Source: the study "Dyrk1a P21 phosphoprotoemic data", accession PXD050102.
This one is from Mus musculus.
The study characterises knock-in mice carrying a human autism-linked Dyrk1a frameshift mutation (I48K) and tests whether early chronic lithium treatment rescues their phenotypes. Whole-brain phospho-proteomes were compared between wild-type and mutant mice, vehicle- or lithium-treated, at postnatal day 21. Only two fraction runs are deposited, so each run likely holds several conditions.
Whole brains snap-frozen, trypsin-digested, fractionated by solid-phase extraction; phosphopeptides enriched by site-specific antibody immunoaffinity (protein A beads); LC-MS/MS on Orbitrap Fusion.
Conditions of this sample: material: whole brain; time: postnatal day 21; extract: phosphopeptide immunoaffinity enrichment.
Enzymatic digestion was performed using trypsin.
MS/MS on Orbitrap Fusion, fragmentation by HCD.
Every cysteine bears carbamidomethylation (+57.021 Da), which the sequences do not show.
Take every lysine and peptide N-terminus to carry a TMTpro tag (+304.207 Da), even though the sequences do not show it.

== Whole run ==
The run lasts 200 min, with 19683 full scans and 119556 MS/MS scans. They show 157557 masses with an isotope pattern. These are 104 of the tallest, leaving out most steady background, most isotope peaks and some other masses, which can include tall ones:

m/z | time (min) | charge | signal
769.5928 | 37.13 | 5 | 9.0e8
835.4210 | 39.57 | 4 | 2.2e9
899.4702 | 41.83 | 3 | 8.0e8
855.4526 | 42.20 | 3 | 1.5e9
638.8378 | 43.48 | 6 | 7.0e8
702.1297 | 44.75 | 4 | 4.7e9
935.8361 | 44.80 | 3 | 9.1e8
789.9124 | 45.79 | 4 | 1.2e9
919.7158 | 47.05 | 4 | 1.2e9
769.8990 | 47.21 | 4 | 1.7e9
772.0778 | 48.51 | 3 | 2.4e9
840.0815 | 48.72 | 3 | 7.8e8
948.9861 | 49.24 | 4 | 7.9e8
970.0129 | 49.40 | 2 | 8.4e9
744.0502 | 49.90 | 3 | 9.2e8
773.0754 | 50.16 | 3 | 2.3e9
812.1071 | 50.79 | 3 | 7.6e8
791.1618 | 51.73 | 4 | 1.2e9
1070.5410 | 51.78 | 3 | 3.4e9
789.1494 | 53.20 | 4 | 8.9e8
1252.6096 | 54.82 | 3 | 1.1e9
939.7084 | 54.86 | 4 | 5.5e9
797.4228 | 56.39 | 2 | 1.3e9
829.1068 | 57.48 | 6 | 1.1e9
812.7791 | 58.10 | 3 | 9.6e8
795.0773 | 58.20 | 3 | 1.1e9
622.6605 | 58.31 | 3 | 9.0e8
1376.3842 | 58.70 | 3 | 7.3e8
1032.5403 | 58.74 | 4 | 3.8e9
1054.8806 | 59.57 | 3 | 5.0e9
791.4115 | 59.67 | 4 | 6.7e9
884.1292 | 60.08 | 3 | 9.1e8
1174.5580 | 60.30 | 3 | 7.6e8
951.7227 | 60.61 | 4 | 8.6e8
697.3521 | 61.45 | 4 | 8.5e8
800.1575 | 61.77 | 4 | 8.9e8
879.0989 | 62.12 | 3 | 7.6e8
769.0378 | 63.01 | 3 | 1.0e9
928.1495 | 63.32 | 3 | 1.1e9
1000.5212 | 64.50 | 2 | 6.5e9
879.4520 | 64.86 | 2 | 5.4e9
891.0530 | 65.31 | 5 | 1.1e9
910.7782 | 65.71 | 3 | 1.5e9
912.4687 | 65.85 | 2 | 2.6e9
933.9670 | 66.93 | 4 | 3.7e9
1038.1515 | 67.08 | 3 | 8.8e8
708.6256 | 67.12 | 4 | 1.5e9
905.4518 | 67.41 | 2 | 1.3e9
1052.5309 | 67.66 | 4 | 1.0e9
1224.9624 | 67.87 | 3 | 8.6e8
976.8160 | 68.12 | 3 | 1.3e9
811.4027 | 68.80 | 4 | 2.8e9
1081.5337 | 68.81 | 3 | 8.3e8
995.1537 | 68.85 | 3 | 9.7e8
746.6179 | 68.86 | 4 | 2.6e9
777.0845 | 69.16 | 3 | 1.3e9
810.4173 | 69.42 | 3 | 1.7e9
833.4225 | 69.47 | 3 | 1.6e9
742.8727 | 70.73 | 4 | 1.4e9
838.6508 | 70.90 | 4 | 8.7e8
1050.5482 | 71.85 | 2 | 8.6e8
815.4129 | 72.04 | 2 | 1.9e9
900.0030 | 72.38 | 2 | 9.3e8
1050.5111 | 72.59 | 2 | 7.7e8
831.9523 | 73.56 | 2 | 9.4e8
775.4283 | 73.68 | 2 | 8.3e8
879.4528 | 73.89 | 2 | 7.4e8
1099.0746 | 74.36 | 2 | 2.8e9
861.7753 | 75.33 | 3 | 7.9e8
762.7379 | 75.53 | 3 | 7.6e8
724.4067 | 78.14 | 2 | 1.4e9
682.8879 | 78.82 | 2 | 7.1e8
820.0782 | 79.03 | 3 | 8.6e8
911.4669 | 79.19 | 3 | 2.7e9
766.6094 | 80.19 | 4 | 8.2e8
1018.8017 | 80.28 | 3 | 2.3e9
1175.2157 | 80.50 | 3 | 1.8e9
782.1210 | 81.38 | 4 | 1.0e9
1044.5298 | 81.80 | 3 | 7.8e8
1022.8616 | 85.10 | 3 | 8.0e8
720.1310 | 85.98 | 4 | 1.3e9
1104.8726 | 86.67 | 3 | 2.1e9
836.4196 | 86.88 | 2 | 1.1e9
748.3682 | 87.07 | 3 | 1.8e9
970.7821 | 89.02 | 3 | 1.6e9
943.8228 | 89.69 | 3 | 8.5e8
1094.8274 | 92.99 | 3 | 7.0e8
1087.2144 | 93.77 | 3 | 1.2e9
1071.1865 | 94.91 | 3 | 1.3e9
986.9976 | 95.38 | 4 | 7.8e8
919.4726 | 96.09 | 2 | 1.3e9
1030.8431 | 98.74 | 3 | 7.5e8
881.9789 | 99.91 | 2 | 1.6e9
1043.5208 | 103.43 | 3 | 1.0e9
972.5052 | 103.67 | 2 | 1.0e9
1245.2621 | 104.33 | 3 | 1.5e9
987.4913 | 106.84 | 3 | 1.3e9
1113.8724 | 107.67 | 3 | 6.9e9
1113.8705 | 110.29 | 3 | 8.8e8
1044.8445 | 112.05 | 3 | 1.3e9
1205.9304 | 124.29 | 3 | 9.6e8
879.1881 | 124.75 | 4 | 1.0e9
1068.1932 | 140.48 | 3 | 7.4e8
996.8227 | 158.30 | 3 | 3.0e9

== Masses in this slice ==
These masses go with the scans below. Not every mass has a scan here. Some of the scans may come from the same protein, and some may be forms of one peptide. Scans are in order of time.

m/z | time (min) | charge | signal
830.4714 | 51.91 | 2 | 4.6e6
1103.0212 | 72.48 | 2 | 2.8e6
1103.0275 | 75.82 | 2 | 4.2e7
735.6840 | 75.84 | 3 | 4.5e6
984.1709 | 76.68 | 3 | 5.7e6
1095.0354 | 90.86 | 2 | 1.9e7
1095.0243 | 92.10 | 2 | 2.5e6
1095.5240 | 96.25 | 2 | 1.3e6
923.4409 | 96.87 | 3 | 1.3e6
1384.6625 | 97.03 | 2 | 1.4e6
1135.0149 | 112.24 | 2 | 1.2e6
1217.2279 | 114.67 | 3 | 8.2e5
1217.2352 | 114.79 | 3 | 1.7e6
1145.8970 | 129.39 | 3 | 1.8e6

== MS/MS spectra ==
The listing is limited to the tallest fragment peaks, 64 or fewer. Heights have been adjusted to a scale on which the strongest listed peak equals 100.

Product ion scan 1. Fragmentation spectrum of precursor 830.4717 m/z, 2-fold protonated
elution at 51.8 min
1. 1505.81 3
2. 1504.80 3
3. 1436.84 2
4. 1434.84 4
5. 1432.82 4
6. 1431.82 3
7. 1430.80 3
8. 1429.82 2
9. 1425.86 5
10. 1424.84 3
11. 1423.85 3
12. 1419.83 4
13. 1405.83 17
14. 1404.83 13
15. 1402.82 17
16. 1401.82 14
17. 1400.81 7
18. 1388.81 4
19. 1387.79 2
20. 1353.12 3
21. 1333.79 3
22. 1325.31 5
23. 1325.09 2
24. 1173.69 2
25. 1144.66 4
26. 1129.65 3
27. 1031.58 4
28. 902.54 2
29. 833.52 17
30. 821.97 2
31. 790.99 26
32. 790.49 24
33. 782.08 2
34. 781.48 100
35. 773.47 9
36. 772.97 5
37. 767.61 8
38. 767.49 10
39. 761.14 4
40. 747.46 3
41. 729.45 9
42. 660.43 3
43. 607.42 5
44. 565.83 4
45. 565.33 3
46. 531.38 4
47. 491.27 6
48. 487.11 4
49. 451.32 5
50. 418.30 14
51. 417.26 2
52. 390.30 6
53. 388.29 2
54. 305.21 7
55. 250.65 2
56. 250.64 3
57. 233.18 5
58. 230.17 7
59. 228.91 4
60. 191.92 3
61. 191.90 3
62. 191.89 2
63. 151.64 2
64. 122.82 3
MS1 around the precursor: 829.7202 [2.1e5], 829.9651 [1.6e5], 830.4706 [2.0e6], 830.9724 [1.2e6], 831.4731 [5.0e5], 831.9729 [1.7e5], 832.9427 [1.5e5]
Interpretation: IIES[Phospho]PERK
Certainty: 99%
Lower-ranked matches: nothing close
Labelled peaks:
* 451.32 = y1
* 607.42 = y2
* 833.52 = y4
* 417.26 = y4++
* 418.30 = b1
* 531.38 = b2
* 660.43 = b3
* 902.54 = y5-H3PO4
* 1031.58 = y6-H3PO4
* 1144.66 = y7-H3PO4
* 729.45 = b4-H3PO4
* 390.30 = a1
* 781.48 = prec-H3PO4++
* 305.21 = intact tag

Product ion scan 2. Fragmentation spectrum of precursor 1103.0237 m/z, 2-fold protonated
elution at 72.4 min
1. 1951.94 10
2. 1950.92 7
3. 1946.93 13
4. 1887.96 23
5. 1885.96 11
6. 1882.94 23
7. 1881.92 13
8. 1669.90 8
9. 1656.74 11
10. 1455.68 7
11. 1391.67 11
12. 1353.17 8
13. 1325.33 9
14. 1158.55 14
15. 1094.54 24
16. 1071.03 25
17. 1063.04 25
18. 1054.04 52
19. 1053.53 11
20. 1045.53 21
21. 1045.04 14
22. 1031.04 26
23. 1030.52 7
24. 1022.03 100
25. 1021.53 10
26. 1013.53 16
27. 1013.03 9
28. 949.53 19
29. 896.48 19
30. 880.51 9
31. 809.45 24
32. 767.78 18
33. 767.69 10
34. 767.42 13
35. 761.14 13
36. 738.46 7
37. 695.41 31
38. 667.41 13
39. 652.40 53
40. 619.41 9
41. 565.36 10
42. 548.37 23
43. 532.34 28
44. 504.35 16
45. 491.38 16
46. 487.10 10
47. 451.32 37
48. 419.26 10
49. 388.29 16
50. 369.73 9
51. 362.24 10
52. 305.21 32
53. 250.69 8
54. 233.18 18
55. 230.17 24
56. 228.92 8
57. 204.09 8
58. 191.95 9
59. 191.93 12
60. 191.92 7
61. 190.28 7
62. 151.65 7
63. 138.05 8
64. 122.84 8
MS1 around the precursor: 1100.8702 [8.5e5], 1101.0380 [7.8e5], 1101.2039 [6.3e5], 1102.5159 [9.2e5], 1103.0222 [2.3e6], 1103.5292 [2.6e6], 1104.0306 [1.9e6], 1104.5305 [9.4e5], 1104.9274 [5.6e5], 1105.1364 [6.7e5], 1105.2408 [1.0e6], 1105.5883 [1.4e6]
Interpretation: GGLYNSM[Oxidation]DS[Phospho]LDSNK
Certainty: 99%
Lower-ranked matches: nothing close
Labelled peaks:
* 451.32 = y1
* 565.36 = y2
* 652.40 = y3
* 767.42 = y4
* 880.51 = y5
* 362.24 = b1
* 419.26 = b2
* 532.34 = b3
* 695.41 = b4
* 809.45 = b5
* 896.48 = b6
* 1158.55 = b8
* 949.53 = y6-H3PO4
* 1094.54 = b8-CH4SO
* 1455.68 = b11-H3PO4
* 1656.74 = b13-H3PO4
* 504.35 = a3
* 667.41 = a4
* 1054.04 = prec-H3PO4++
* 1071.03 = prec-CH4SO++
* 305.21 = intact tag

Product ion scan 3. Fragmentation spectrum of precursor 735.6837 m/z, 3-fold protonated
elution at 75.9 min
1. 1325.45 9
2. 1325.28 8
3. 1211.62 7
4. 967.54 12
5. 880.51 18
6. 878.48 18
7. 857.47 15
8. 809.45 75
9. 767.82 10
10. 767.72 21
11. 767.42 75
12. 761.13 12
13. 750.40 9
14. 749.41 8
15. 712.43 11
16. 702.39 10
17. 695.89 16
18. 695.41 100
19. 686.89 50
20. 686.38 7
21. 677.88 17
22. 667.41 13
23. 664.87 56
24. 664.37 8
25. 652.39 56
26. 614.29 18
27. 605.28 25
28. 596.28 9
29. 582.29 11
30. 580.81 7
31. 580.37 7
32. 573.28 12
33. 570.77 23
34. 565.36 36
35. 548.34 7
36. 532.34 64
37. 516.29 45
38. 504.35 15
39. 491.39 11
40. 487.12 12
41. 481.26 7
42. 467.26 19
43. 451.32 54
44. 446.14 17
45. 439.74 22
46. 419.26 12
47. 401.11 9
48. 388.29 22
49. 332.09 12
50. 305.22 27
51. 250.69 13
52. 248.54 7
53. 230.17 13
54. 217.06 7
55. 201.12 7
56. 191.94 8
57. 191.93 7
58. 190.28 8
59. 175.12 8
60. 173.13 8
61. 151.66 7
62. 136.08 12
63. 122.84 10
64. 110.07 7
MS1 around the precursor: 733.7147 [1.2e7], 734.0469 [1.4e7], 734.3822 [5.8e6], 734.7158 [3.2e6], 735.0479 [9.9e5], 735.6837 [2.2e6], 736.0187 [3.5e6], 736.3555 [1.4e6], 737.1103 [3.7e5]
Same neutral mass as scan 2, at another charge, but 3 min later. A modification may sit on another residue here, which would move the fragments between the two sites. Shared peaks include that scan's b3, b4, b5, y1, y2, y3, y4 and y5.
Interpretation: GGLYNS[Phospho]M[Oxidation]DSLDSNK
Certainty: 99%
Lower-ranked matches: nothing close
Labelled peaks:
* 451.32 = y1
* 565.36 = y2
* 652.39 = y3
* 767.42 = y4
* 880.51 = y5
* 967.54 = y6
* 419.26 = b2
* 532.34 = b3
* 695.41 = b4
* 809.45 = b5
* 548.34 = y2-NH3
* 749.41 = y4-H2O
* 750.40 = y4-NH3
* 878.48 = b6-H3PO4
* 504.35 = a3
* 667.41 = a4
* 173.13 = internal-SL-CO
* 201.12 = internal-SL
* 136.08 = imm(Y)
* 305.22 = intact tag

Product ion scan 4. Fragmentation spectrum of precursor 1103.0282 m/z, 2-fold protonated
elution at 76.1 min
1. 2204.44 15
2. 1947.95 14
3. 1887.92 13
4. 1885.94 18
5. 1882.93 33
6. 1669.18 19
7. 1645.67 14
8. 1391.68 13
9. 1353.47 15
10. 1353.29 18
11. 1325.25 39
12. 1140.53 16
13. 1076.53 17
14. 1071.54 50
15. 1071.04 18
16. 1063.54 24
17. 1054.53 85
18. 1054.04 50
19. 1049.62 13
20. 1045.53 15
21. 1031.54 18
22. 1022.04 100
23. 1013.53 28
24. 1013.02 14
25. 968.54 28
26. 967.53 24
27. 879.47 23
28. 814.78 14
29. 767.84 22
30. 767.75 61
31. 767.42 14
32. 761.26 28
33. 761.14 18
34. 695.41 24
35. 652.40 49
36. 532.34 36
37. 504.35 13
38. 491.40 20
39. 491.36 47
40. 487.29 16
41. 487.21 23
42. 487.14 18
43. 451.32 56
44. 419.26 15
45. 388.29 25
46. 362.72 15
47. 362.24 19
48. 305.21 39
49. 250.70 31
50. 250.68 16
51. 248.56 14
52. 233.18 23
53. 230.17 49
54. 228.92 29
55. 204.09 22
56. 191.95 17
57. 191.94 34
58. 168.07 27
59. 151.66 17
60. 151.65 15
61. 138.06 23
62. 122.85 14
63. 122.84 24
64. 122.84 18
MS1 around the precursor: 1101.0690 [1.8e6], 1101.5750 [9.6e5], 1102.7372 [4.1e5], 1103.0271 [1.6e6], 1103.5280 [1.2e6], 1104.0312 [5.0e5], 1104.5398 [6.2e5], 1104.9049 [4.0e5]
The same precursor as scan 2, but 4 min later. A modification may sit on another residue here, which would move the fragments between the two sites. Shared peaks include scan 2's b1, b2, b3, b4, y1, y3 and y4.
Interpretation: GGLYNS[Phospho]M[Oxidation]DSLDSNK
Certainty: 99%
Lower-ranked matches: nothing close
Labelled peaks:
* 451.32 = y1
* 652.40 = y3
* 767.42 = y4
* 967.53 = y6
* 362.24 = b1
* 419.26 = b2
* 532.34 = b3
* 695.41 = b4
* 1140.53 = b8-H3PO4
* 504.35 = a3
* 1054.04 = prec-H3PO4++
* 305.21 = intact tag
* 968.54 = y6 isotope
* 1054.53 = prec-H3PO4++ isotope

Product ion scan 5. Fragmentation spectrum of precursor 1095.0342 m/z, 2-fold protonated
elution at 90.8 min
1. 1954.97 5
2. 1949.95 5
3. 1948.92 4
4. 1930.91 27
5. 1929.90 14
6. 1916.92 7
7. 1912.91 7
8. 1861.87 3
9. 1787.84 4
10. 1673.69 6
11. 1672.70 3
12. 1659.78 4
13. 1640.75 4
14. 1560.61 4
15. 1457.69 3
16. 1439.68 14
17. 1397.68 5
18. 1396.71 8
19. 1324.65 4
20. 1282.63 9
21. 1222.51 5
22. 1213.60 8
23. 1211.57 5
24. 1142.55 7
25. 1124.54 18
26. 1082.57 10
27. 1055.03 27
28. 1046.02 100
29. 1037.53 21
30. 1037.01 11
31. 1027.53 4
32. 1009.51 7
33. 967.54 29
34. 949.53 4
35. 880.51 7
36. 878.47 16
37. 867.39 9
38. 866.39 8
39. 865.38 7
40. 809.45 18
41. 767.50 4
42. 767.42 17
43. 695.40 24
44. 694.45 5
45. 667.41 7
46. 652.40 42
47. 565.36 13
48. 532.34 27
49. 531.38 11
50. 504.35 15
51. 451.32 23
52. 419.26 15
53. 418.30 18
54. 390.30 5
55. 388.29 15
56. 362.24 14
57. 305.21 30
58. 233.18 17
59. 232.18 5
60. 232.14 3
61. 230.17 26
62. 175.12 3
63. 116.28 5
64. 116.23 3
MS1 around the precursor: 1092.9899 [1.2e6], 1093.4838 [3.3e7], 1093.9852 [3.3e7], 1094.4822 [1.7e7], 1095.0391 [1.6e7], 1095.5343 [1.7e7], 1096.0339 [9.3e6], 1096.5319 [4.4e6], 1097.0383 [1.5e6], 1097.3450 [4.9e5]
Against scan 3, this peptide measures about 15.98 Da lighter. Recurring here: scan 3's b4, b5, y1, y2, y3, y4, y5 and y6.
Interpretation: GGLYNS[Phospho]MDSLDSNK
Certainty: 99%
Lower-ranked matches: nothing close
Labelled peaks:
* 451.32 = y1
* 565.36 = y2
* 652.40 = y3
* 767.42 = y4
* 880.51 = y5
* 967.54 = y6
* 1082.57 = y7
* 1213.60 = y8
* 362.24 = b1
* 419.26 = b2
* 532.34 = b3
* 695.40 = b4
* 809.45 = b5
* 1222.51 = b8
* 949.53 = y6-H2O
* 1282.63 = y9-H3PO4
* 878.47 = b6-H3PO4
* 1009.51 = b7-H3PO4
* 1124.54 = b8-H3PO4
* 1211.57 = b9-H3PO4
* 1324.65 = b10-H3PO4
* 1439.68 = b11-H3PO4
* 1640.75 = b13-H3PO4
* 504.35 = a3
* 667.41 = a4
* 305.21 = intact tag

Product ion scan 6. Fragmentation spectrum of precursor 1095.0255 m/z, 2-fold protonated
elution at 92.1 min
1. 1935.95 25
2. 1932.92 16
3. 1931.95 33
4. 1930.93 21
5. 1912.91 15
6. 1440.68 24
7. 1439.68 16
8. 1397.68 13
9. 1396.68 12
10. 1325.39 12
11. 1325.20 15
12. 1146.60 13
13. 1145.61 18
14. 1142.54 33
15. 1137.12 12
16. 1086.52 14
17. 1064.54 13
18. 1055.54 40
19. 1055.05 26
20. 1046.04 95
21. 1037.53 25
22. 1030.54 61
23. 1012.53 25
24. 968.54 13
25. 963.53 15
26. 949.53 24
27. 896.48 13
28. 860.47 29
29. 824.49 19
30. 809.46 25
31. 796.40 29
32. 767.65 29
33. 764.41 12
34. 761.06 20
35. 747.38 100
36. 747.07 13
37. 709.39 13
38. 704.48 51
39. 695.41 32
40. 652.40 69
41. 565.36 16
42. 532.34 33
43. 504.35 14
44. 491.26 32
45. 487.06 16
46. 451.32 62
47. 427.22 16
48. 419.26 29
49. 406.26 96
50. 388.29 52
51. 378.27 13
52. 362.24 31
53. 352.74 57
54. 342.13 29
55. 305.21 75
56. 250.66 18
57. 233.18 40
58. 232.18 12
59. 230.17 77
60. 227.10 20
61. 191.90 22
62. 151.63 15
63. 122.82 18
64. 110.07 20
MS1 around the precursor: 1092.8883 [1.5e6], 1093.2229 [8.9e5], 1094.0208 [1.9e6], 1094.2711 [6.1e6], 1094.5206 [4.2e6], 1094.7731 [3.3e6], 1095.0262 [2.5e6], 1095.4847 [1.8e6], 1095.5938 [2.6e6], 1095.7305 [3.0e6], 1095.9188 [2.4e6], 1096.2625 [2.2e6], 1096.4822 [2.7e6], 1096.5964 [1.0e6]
The same precursor as scan 5. A modification may sit on another residue here, which would move the fragments between the two sites. The peaks in common include scan 5's b1, b2, b3, b4, b5, y1, y2 and y3.
Interpretation: GGLYNSMDS[Phospho]LDSNK
Certainty: 99%
Lower-ranked matches: nothing close
Labelled peaks:
* 451.32 = y1
* 565.36 = y2
* 652.40 = y3
* 362.24 = b1
* 419.26 = b2
* 532.34 = b3
* 695.41 = b4
* 809.46 = b5
* 896.48 = b6
* 1142.54 = b8
* 949.53 = y6-H3PO4
* 1396.68 = y10-H3PO4
* 1439.68 = b11-H3PO4
* 504.35 = a3
* 1046.04 = prec-H3PO4++
* 1086.52 = prec-NH3++
* 305.21 = intact tag
* 1397.68 = y10-H3PO4 isotope
* 1440.68 = b11-H3PO4 isotope

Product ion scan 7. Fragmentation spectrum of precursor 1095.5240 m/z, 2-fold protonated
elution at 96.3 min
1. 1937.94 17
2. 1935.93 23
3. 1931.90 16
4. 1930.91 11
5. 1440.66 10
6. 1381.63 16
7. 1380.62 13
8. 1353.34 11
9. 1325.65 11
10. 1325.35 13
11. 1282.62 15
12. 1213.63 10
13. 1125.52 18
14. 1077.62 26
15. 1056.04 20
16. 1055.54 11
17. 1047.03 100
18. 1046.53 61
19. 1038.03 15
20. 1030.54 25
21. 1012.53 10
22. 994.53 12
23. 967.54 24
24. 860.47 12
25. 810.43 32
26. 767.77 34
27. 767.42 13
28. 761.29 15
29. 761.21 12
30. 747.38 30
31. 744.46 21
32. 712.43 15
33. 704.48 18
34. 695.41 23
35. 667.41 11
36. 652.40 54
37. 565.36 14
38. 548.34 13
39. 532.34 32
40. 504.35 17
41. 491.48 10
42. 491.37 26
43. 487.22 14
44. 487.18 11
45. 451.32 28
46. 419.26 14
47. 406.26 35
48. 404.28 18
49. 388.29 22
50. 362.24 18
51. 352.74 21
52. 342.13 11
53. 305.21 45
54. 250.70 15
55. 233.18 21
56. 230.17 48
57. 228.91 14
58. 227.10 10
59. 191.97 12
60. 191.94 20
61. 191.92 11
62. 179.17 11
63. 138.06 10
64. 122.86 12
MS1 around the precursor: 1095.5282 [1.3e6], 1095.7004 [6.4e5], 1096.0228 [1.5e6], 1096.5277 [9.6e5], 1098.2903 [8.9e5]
Relative to scan 5, the neutral mass is about 0.98 Da heavier. Recurring here: that scan's b2, b3, b4, y1, y2, y3, y4 and y6. Shifted by that mass: that scan's b5 to 810.43.
Interpretation: GGLYN[Deamidated]S[Phospho]MDSLDSNK
Certainty: 90%
Lower-ranked matches: nothing close
Labelled peaks:
* 451.32 = y1
* 565.36 = y2
* 652.40 = y3
* 767.42 = y4
* 967.54 = y6
* 1380.62 = y9
* 362.24 = b1
* 419.26 = b2
* 532.34 = b3
* 695.41 = b4
* 810.43 = b5
* 548.34 = y2-NH3
* 1282.62 = y9-H3PO4
* 1125.52 = b8-H3PO4
* 1325.65 = b10-H3PO4
* 1440.66 = b11-H3PO4
* 504.35 = a3
* 667.41 = a4
* 1046.53 = prec-H3PO4++
* 305.21 = intact tag
* 1047.03 = prec-H3PO4++ isotope
* 1381.63 = y9 isotope

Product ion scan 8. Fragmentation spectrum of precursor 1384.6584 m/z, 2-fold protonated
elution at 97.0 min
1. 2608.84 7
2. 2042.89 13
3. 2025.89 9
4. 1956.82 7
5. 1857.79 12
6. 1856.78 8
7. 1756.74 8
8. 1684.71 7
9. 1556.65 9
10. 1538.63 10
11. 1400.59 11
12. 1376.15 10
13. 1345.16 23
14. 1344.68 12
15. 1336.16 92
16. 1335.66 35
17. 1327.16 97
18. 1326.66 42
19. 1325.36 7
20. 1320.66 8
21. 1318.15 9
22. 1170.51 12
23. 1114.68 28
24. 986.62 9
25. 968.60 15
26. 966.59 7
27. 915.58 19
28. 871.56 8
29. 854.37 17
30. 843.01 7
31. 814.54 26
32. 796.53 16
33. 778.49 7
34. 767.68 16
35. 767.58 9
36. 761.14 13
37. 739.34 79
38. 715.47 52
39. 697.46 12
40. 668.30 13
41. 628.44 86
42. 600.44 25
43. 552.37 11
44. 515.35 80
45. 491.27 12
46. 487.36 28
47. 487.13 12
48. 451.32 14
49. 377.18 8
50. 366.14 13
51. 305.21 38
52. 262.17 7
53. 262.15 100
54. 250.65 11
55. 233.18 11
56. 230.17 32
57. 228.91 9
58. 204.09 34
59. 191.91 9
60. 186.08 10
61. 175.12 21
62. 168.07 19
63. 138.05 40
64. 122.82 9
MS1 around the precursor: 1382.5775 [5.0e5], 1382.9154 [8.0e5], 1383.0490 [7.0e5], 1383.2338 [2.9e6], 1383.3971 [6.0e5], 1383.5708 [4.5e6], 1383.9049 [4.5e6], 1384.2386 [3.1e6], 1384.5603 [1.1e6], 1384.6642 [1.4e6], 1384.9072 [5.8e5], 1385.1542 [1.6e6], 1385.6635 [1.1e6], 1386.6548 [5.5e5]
Interpretation: PLISVTAQSS[Phospho]TESTQDAYQDSR
Certainty: 55%
Lower-ranked matches: PLISVTAQS[Phospho]STESTQDAYQDSR - 40%
The site of the modification is ambiguous.
Labelled peaks under the best match:
* 175.12 = y1
* 262.15 = y2
* 377.18 = y3
* 668.30 = y5
* 739.34 = y6
* 854.37 = y7
* 1170.51 = y10
* 1400.59 = y12
* 515.35 = b2
* 628.44 = b3
* 715.47 = b4
* 814.54 = b5
* 915.58 = b6
* 986.62 = b7
* 1114.68 = b8
* 1556.65 = y14-H3PO4
* 1684.71 = y15-H3PO4
* 1856.78 = y17-H3PO4
* 2042.89 = y19-H3PO4
* 697.46 = b4-H2O
* 796.53 = b5-H2O
* 968.60 = b7-H2O
* 487.36 = a2
* 600.44 = a3
* 1335.66 = prec-H3PO4++
* 1376.15 = prec-NH3++
* 305.21 = intact tag
* 1336.16 = prec-H3PO4++ isotope
* 1857.79 = y17-H3PO4 isotope

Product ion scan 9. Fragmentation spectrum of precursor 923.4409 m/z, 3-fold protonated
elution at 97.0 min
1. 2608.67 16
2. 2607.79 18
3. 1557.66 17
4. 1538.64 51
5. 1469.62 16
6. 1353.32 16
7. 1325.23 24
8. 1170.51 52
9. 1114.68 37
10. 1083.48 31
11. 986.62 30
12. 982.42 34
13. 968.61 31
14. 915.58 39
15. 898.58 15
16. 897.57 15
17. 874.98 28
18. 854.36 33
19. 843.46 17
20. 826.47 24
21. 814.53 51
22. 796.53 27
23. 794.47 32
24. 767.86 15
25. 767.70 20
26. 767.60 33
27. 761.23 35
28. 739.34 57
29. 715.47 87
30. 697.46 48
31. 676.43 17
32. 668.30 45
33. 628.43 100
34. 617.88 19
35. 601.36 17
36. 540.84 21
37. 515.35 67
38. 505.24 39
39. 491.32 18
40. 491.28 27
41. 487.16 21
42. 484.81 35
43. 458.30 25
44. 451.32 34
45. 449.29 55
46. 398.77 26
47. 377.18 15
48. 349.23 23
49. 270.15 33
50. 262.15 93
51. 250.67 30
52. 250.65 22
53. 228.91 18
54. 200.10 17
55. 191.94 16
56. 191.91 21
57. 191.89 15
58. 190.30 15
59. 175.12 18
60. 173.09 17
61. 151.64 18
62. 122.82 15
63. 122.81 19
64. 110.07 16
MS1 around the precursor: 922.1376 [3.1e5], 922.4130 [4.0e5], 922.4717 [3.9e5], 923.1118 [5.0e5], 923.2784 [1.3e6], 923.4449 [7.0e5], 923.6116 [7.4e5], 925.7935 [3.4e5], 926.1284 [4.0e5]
Interpretation: PLISVTAQSS[Phospho]TESTQDAYQDSR
Certainty: 55%
Lower-ranked matches: PLISVTAQSST[Phospho]ESTQDAYQDSR - 35%
The site of the modification is ambiguous.
Labelled peaks under the best match:
* 175.12 = y1
* 262.15 = y2
* 377.18 = y3
* 505.24 = y4
* 668.30 = y5
* 739.34 = y6
* 854.36 = y7
* 982.42 = y8
* 1083.48 = y9
* 1170.51 = y10
* 515.35 = b2
* 628.43 = b3
* 715.47 = b4
* 814.53 = b5
* 915.58 = b6
* 986.62 = b7
* 1114.68 = b8
* 1469.62 = y13-H3PO4
* 697.46 = b4-H2O
* 796.53 = b5-H2O
* 897.57 = b6-H2O
* 968.61 = b7-H2O
* 173.09 = internal-TA
* 200.10 = internal-AQ
* 898.58 = b6-H2O isotope

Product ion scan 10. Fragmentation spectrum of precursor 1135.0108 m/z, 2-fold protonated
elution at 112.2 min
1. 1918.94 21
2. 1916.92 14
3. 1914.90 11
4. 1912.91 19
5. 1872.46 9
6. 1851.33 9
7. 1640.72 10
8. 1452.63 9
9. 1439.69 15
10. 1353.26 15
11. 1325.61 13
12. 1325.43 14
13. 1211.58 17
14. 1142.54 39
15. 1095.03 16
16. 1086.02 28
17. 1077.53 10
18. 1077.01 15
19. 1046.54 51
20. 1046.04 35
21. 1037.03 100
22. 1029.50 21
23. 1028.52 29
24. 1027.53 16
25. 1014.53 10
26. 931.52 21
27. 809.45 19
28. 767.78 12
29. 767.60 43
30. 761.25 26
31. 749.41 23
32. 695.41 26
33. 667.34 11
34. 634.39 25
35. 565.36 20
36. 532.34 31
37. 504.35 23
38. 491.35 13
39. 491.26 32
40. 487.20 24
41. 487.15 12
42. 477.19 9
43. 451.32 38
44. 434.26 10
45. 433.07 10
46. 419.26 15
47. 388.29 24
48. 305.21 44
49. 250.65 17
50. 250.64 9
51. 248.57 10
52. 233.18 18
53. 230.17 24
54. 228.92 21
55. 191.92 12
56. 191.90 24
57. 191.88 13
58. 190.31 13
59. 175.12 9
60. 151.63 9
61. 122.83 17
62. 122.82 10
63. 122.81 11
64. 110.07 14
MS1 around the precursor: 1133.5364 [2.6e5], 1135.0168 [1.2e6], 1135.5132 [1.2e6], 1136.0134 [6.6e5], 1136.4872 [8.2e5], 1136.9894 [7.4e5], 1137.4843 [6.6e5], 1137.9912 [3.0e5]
Against scan 5, this peptide measures about 79.95 Da heavier. Recurring here: that scan's b2, b3, b4, b5, y1 and y2.
Interpretation: GGLYNSMDS[Phospho]LDS[Phospho]NK
Certainty: 99%
Lower-ranked matches: nothing close
Labelled peaks:
* 451.32 = y1
* 565.36 = y2
* 419.26 = b2
* 532.34 = b3
* 695.41 = b4
* 809.45 = b5
* 1027.53 = b7
* 1142.54 = b8
* 634.39 = y3-H3PO4
* 749.41 = y4-H3PO4
* 1029.50 = y6-H3PO4
* 1211.58 = b9-H3PO4
* 1439.69 = b11-H3PO4
* 504.35 = a3
* 1086.02 = prec-H3PO4++
* 305.21 = intact tag

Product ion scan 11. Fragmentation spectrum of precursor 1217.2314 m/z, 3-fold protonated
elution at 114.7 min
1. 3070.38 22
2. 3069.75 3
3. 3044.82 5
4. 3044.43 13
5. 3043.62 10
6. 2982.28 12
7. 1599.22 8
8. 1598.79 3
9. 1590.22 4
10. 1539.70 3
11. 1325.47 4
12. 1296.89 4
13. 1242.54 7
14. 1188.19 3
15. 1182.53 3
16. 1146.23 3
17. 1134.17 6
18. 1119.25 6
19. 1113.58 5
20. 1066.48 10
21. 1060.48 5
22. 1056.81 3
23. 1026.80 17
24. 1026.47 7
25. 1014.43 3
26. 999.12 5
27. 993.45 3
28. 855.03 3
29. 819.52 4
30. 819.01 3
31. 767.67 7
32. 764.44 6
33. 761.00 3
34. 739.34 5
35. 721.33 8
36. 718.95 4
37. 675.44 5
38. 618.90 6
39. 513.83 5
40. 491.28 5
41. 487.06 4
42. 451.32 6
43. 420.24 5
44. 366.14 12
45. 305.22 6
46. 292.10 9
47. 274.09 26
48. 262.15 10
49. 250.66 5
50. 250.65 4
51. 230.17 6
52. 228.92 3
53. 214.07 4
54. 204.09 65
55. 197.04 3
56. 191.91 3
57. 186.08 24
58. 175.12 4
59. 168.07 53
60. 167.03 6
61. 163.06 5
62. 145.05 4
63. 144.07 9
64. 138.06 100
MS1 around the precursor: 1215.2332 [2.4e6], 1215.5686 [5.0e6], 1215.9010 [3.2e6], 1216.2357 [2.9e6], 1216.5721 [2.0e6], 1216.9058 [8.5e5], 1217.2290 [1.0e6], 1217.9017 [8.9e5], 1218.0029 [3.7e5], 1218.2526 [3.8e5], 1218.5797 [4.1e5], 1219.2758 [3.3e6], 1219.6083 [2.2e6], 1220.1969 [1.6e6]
Interpretation: TTSKPLISVTAQS[Phospho]S[Phospho]TES[Phospho]TQDAYQDSR
Certainty: 25%
Lower-ranked matches: TTSKPLISVTAQS[Phospho]S[Phospho]TEST[Phospho]QDAYQDSR - 15%; TTSKPLISVTAQSS[Phospho]T[Phospho]ES[Phospho]TQDAYQDSR - 15%; TTSKPLISVTAQS[Phospho]ST[Phospho]ES[Phospho]TQDAYQDSR - 10%
The site of the modification is ambiguous.
Labelled peaks under the best match:
* 175.12 = y1
* 262.15 = y2
* 739.34 = y6
* 513.83 = b4++
* 618.90 = b6++
* 675.44 = b7++
* 718.95 = b8++
* 819.01 = b10++
* 721.33 = y6-H2O
* 305.22 = intact tag
* 819.52 = b10++ isotope

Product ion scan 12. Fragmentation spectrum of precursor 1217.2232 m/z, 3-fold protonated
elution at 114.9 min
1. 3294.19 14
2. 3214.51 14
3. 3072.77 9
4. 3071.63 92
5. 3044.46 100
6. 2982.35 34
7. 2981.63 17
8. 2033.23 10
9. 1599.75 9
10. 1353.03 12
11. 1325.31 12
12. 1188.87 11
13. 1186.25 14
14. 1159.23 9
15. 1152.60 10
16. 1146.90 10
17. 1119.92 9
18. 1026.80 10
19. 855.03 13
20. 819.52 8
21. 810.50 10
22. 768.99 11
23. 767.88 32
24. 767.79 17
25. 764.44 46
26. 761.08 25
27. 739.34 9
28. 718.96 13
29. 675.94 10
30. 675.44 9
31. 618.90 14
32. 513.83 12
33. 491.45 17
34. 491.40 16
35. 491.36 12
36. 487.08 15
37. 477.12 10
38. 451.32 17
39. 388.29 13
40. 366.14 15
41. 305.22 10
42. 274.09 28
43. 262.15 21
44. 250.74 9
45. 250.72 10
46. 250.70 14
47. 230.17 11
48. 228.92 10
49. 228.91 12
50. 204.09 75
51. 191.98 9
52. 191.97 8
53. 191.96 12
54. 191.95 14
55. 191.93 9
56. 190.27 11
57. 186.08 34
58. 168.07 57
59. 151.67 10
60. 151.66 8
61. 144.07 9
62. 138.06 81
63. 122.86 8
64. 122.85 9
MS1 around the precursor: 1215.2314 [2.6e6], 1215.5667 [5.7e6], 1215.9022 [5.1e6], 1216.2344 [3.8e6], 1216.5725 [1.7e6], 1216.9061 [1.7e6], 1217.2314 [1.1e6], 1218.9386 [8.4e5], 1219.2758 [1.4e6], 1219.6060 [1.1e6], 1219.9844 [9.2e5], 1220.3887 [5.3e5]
Interpretation: TTSKPLISVTAQS[Phospho]S[Phospho]TES[Phospho]TQDAYQDSR
Certainty: 15%
Lower-ranked matches: TTSKPLISVT[Phospho]AQS[Phospho]STES[Phospho]TQDAYQDSR - 10%; TTSKPLISVTAQS[Phospho]S[Phospho]TEST[Phospho]QDAYQDSR - 10%; TTSKPLISVT[Phospho]AQSS[Phospho]TES[Phospho]TQDAYQDSR - 10%
The site of the modification is ambiguous.
Labelled peaks under the best match:
* 262.15 = y2
* 739.34 = y6
* 513.83 = b4++
* 618.90 = b6++
* 675.44 = b7++
* 718.96 = b8++
* 2982.35 = b21
* 810.50 = b10-NH3++
* 305.22 = intact tag
* 675.94 = b7++ isotope

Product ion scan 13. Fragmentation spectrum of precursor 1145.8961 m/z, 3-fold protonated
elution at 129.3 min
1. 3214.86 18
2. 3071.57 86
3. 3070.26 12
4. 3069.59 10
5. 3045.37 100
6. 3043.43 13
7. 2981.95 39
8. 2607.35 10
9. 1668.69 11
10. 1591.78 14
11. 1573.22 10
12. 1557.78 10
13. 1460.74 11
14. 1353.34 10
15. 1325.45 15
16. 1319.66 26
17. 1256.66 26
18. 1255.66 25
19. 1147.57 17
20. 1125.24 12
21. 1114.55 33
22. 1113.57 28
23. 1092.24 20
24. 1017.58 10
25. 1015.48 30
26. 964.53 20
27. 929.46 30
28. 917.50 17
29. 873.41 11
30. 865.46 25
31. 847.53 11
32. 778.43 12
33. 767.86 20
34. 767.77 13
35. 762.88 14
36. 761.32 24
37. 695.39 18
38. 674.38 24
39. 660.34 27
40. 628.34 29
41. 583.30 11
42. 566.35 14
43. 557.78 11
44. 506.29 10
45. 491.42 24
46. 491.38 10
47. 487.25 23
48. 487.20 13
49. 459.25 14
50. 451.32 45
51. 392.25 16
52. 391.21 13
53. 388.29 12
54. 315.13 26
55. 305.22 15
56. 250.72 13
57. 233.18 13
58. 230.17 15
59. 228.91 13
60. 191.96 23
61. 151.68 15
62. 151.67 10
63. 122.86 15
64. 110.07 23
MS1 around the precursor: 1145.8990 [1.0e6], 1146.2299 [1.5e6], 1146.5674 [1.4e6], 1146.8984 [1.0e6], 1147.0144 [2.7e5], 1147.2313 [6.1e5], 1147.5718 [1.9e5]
Interpretation: SNS[Phospho]VTAAVQADLELEGFPGHVSM[Oxidation]EDK
Certainty: 65%
Lower-ranked matches: SNSVT[Phospho]AAVQADLELEGFPGHVSM[Oxidation]EDK - 20%
The site of the modification is ambiguous.
Labelled peaks under the best match:
* 451.32 = y1
* 566.35 = y2
* 695.39 = y3
* 929.46 = y5
* 583.30 = y7++
* 1319.66 = y9
* 660.34 = y9++
* 392.25 = b1
* 506.29 = b2
* 873.41 = b5
* 1015.48 = b7
* 1114.55 = b8
* 778.43 = y4-CH4SO
* 865.46 = y5-CH4SO
* 964.53 = y6-CH4SO
* 1147.57 = y7-H2O
* 1255.66 = y9-CH4SO
* 628.34 = y9-CH4SO++
* 674.38 = b4-H3PO4
* 917.50 = b7-H3PO4
* 315.13 = internal-QAD
* 391.21 = internal-PGHV
* 110.07 = imm(H)
* 305.22 = intact tag
* 1256.66 = y9-CH4SO isotope

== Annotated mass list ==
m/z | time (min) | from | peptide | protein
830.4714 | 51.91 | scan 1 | IIES[Phospho]PERK | Dlgap2
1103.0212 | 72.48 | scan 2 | GGLYNSM[Oxidation]DS[Phospho]LDSNK | Dlgap2
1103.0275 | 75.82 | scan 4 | GGLYNS[Phospho]M[Oxidation]DSLDSNK | Dlgap2
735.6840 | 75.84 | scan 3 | GGLYNS[Phospho]M[Oxidation]DSLDSNK | Dlgap2
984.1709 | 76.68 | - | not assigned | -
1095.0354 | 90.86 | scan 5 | GGLYNS[Phospho]MDSLDSNK | Dlgap2
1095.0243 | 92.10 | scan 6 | GGLYNSMDS[Phospho]LDSNK | Dlgap2
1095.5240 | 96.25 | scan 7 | GGLYN[Deamidated]S[Phospho]MDSLDSNK | Dlgap2
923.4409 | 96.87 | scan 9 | PLISVTAQSS[Phospho]TESTQDAYQDSR (site uncertain) | Dlgap2
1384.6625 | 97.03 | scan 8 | PLISVTAQSS[Phospho]TESTQDAYQDSR (site uncertain) | Dlgap2
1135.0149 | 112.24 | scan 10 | GGLYNSMDS[Phospho]LDS[Phospho]NK | Dlgap2
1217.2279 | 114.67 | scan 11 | TTSKPLISVTAQS[Phospho]S[Phospho]TES[Phospho]TQDAYQDSR (only a guess) | Dlgap2, if the peptide is right
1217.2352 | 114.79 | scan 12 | TTSKPLISVTAQS[Phospho]S[Phospho]TES[Phospho]TQDAYQDSR (only a guess) | Dlgap2, if the peptide is right
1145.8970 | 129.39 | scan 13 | SNS[Phospho]VTAAVQADLELEGFPGHVSM[Oxidation]EDK (site uncertain) | Dlgap2

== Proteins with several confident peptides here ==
- Scans 1, 2, 3, 4, 5, 6, 7, 8, 9, 10 and 13: 4 peptides of Disks large-associated protein 2 (Dlgap2, Q8BJ42). These scans cover residues 628-649, 662-675, 774-799 and 980-987 of its 1059 residues. Scans 11 and 12 may belong here too.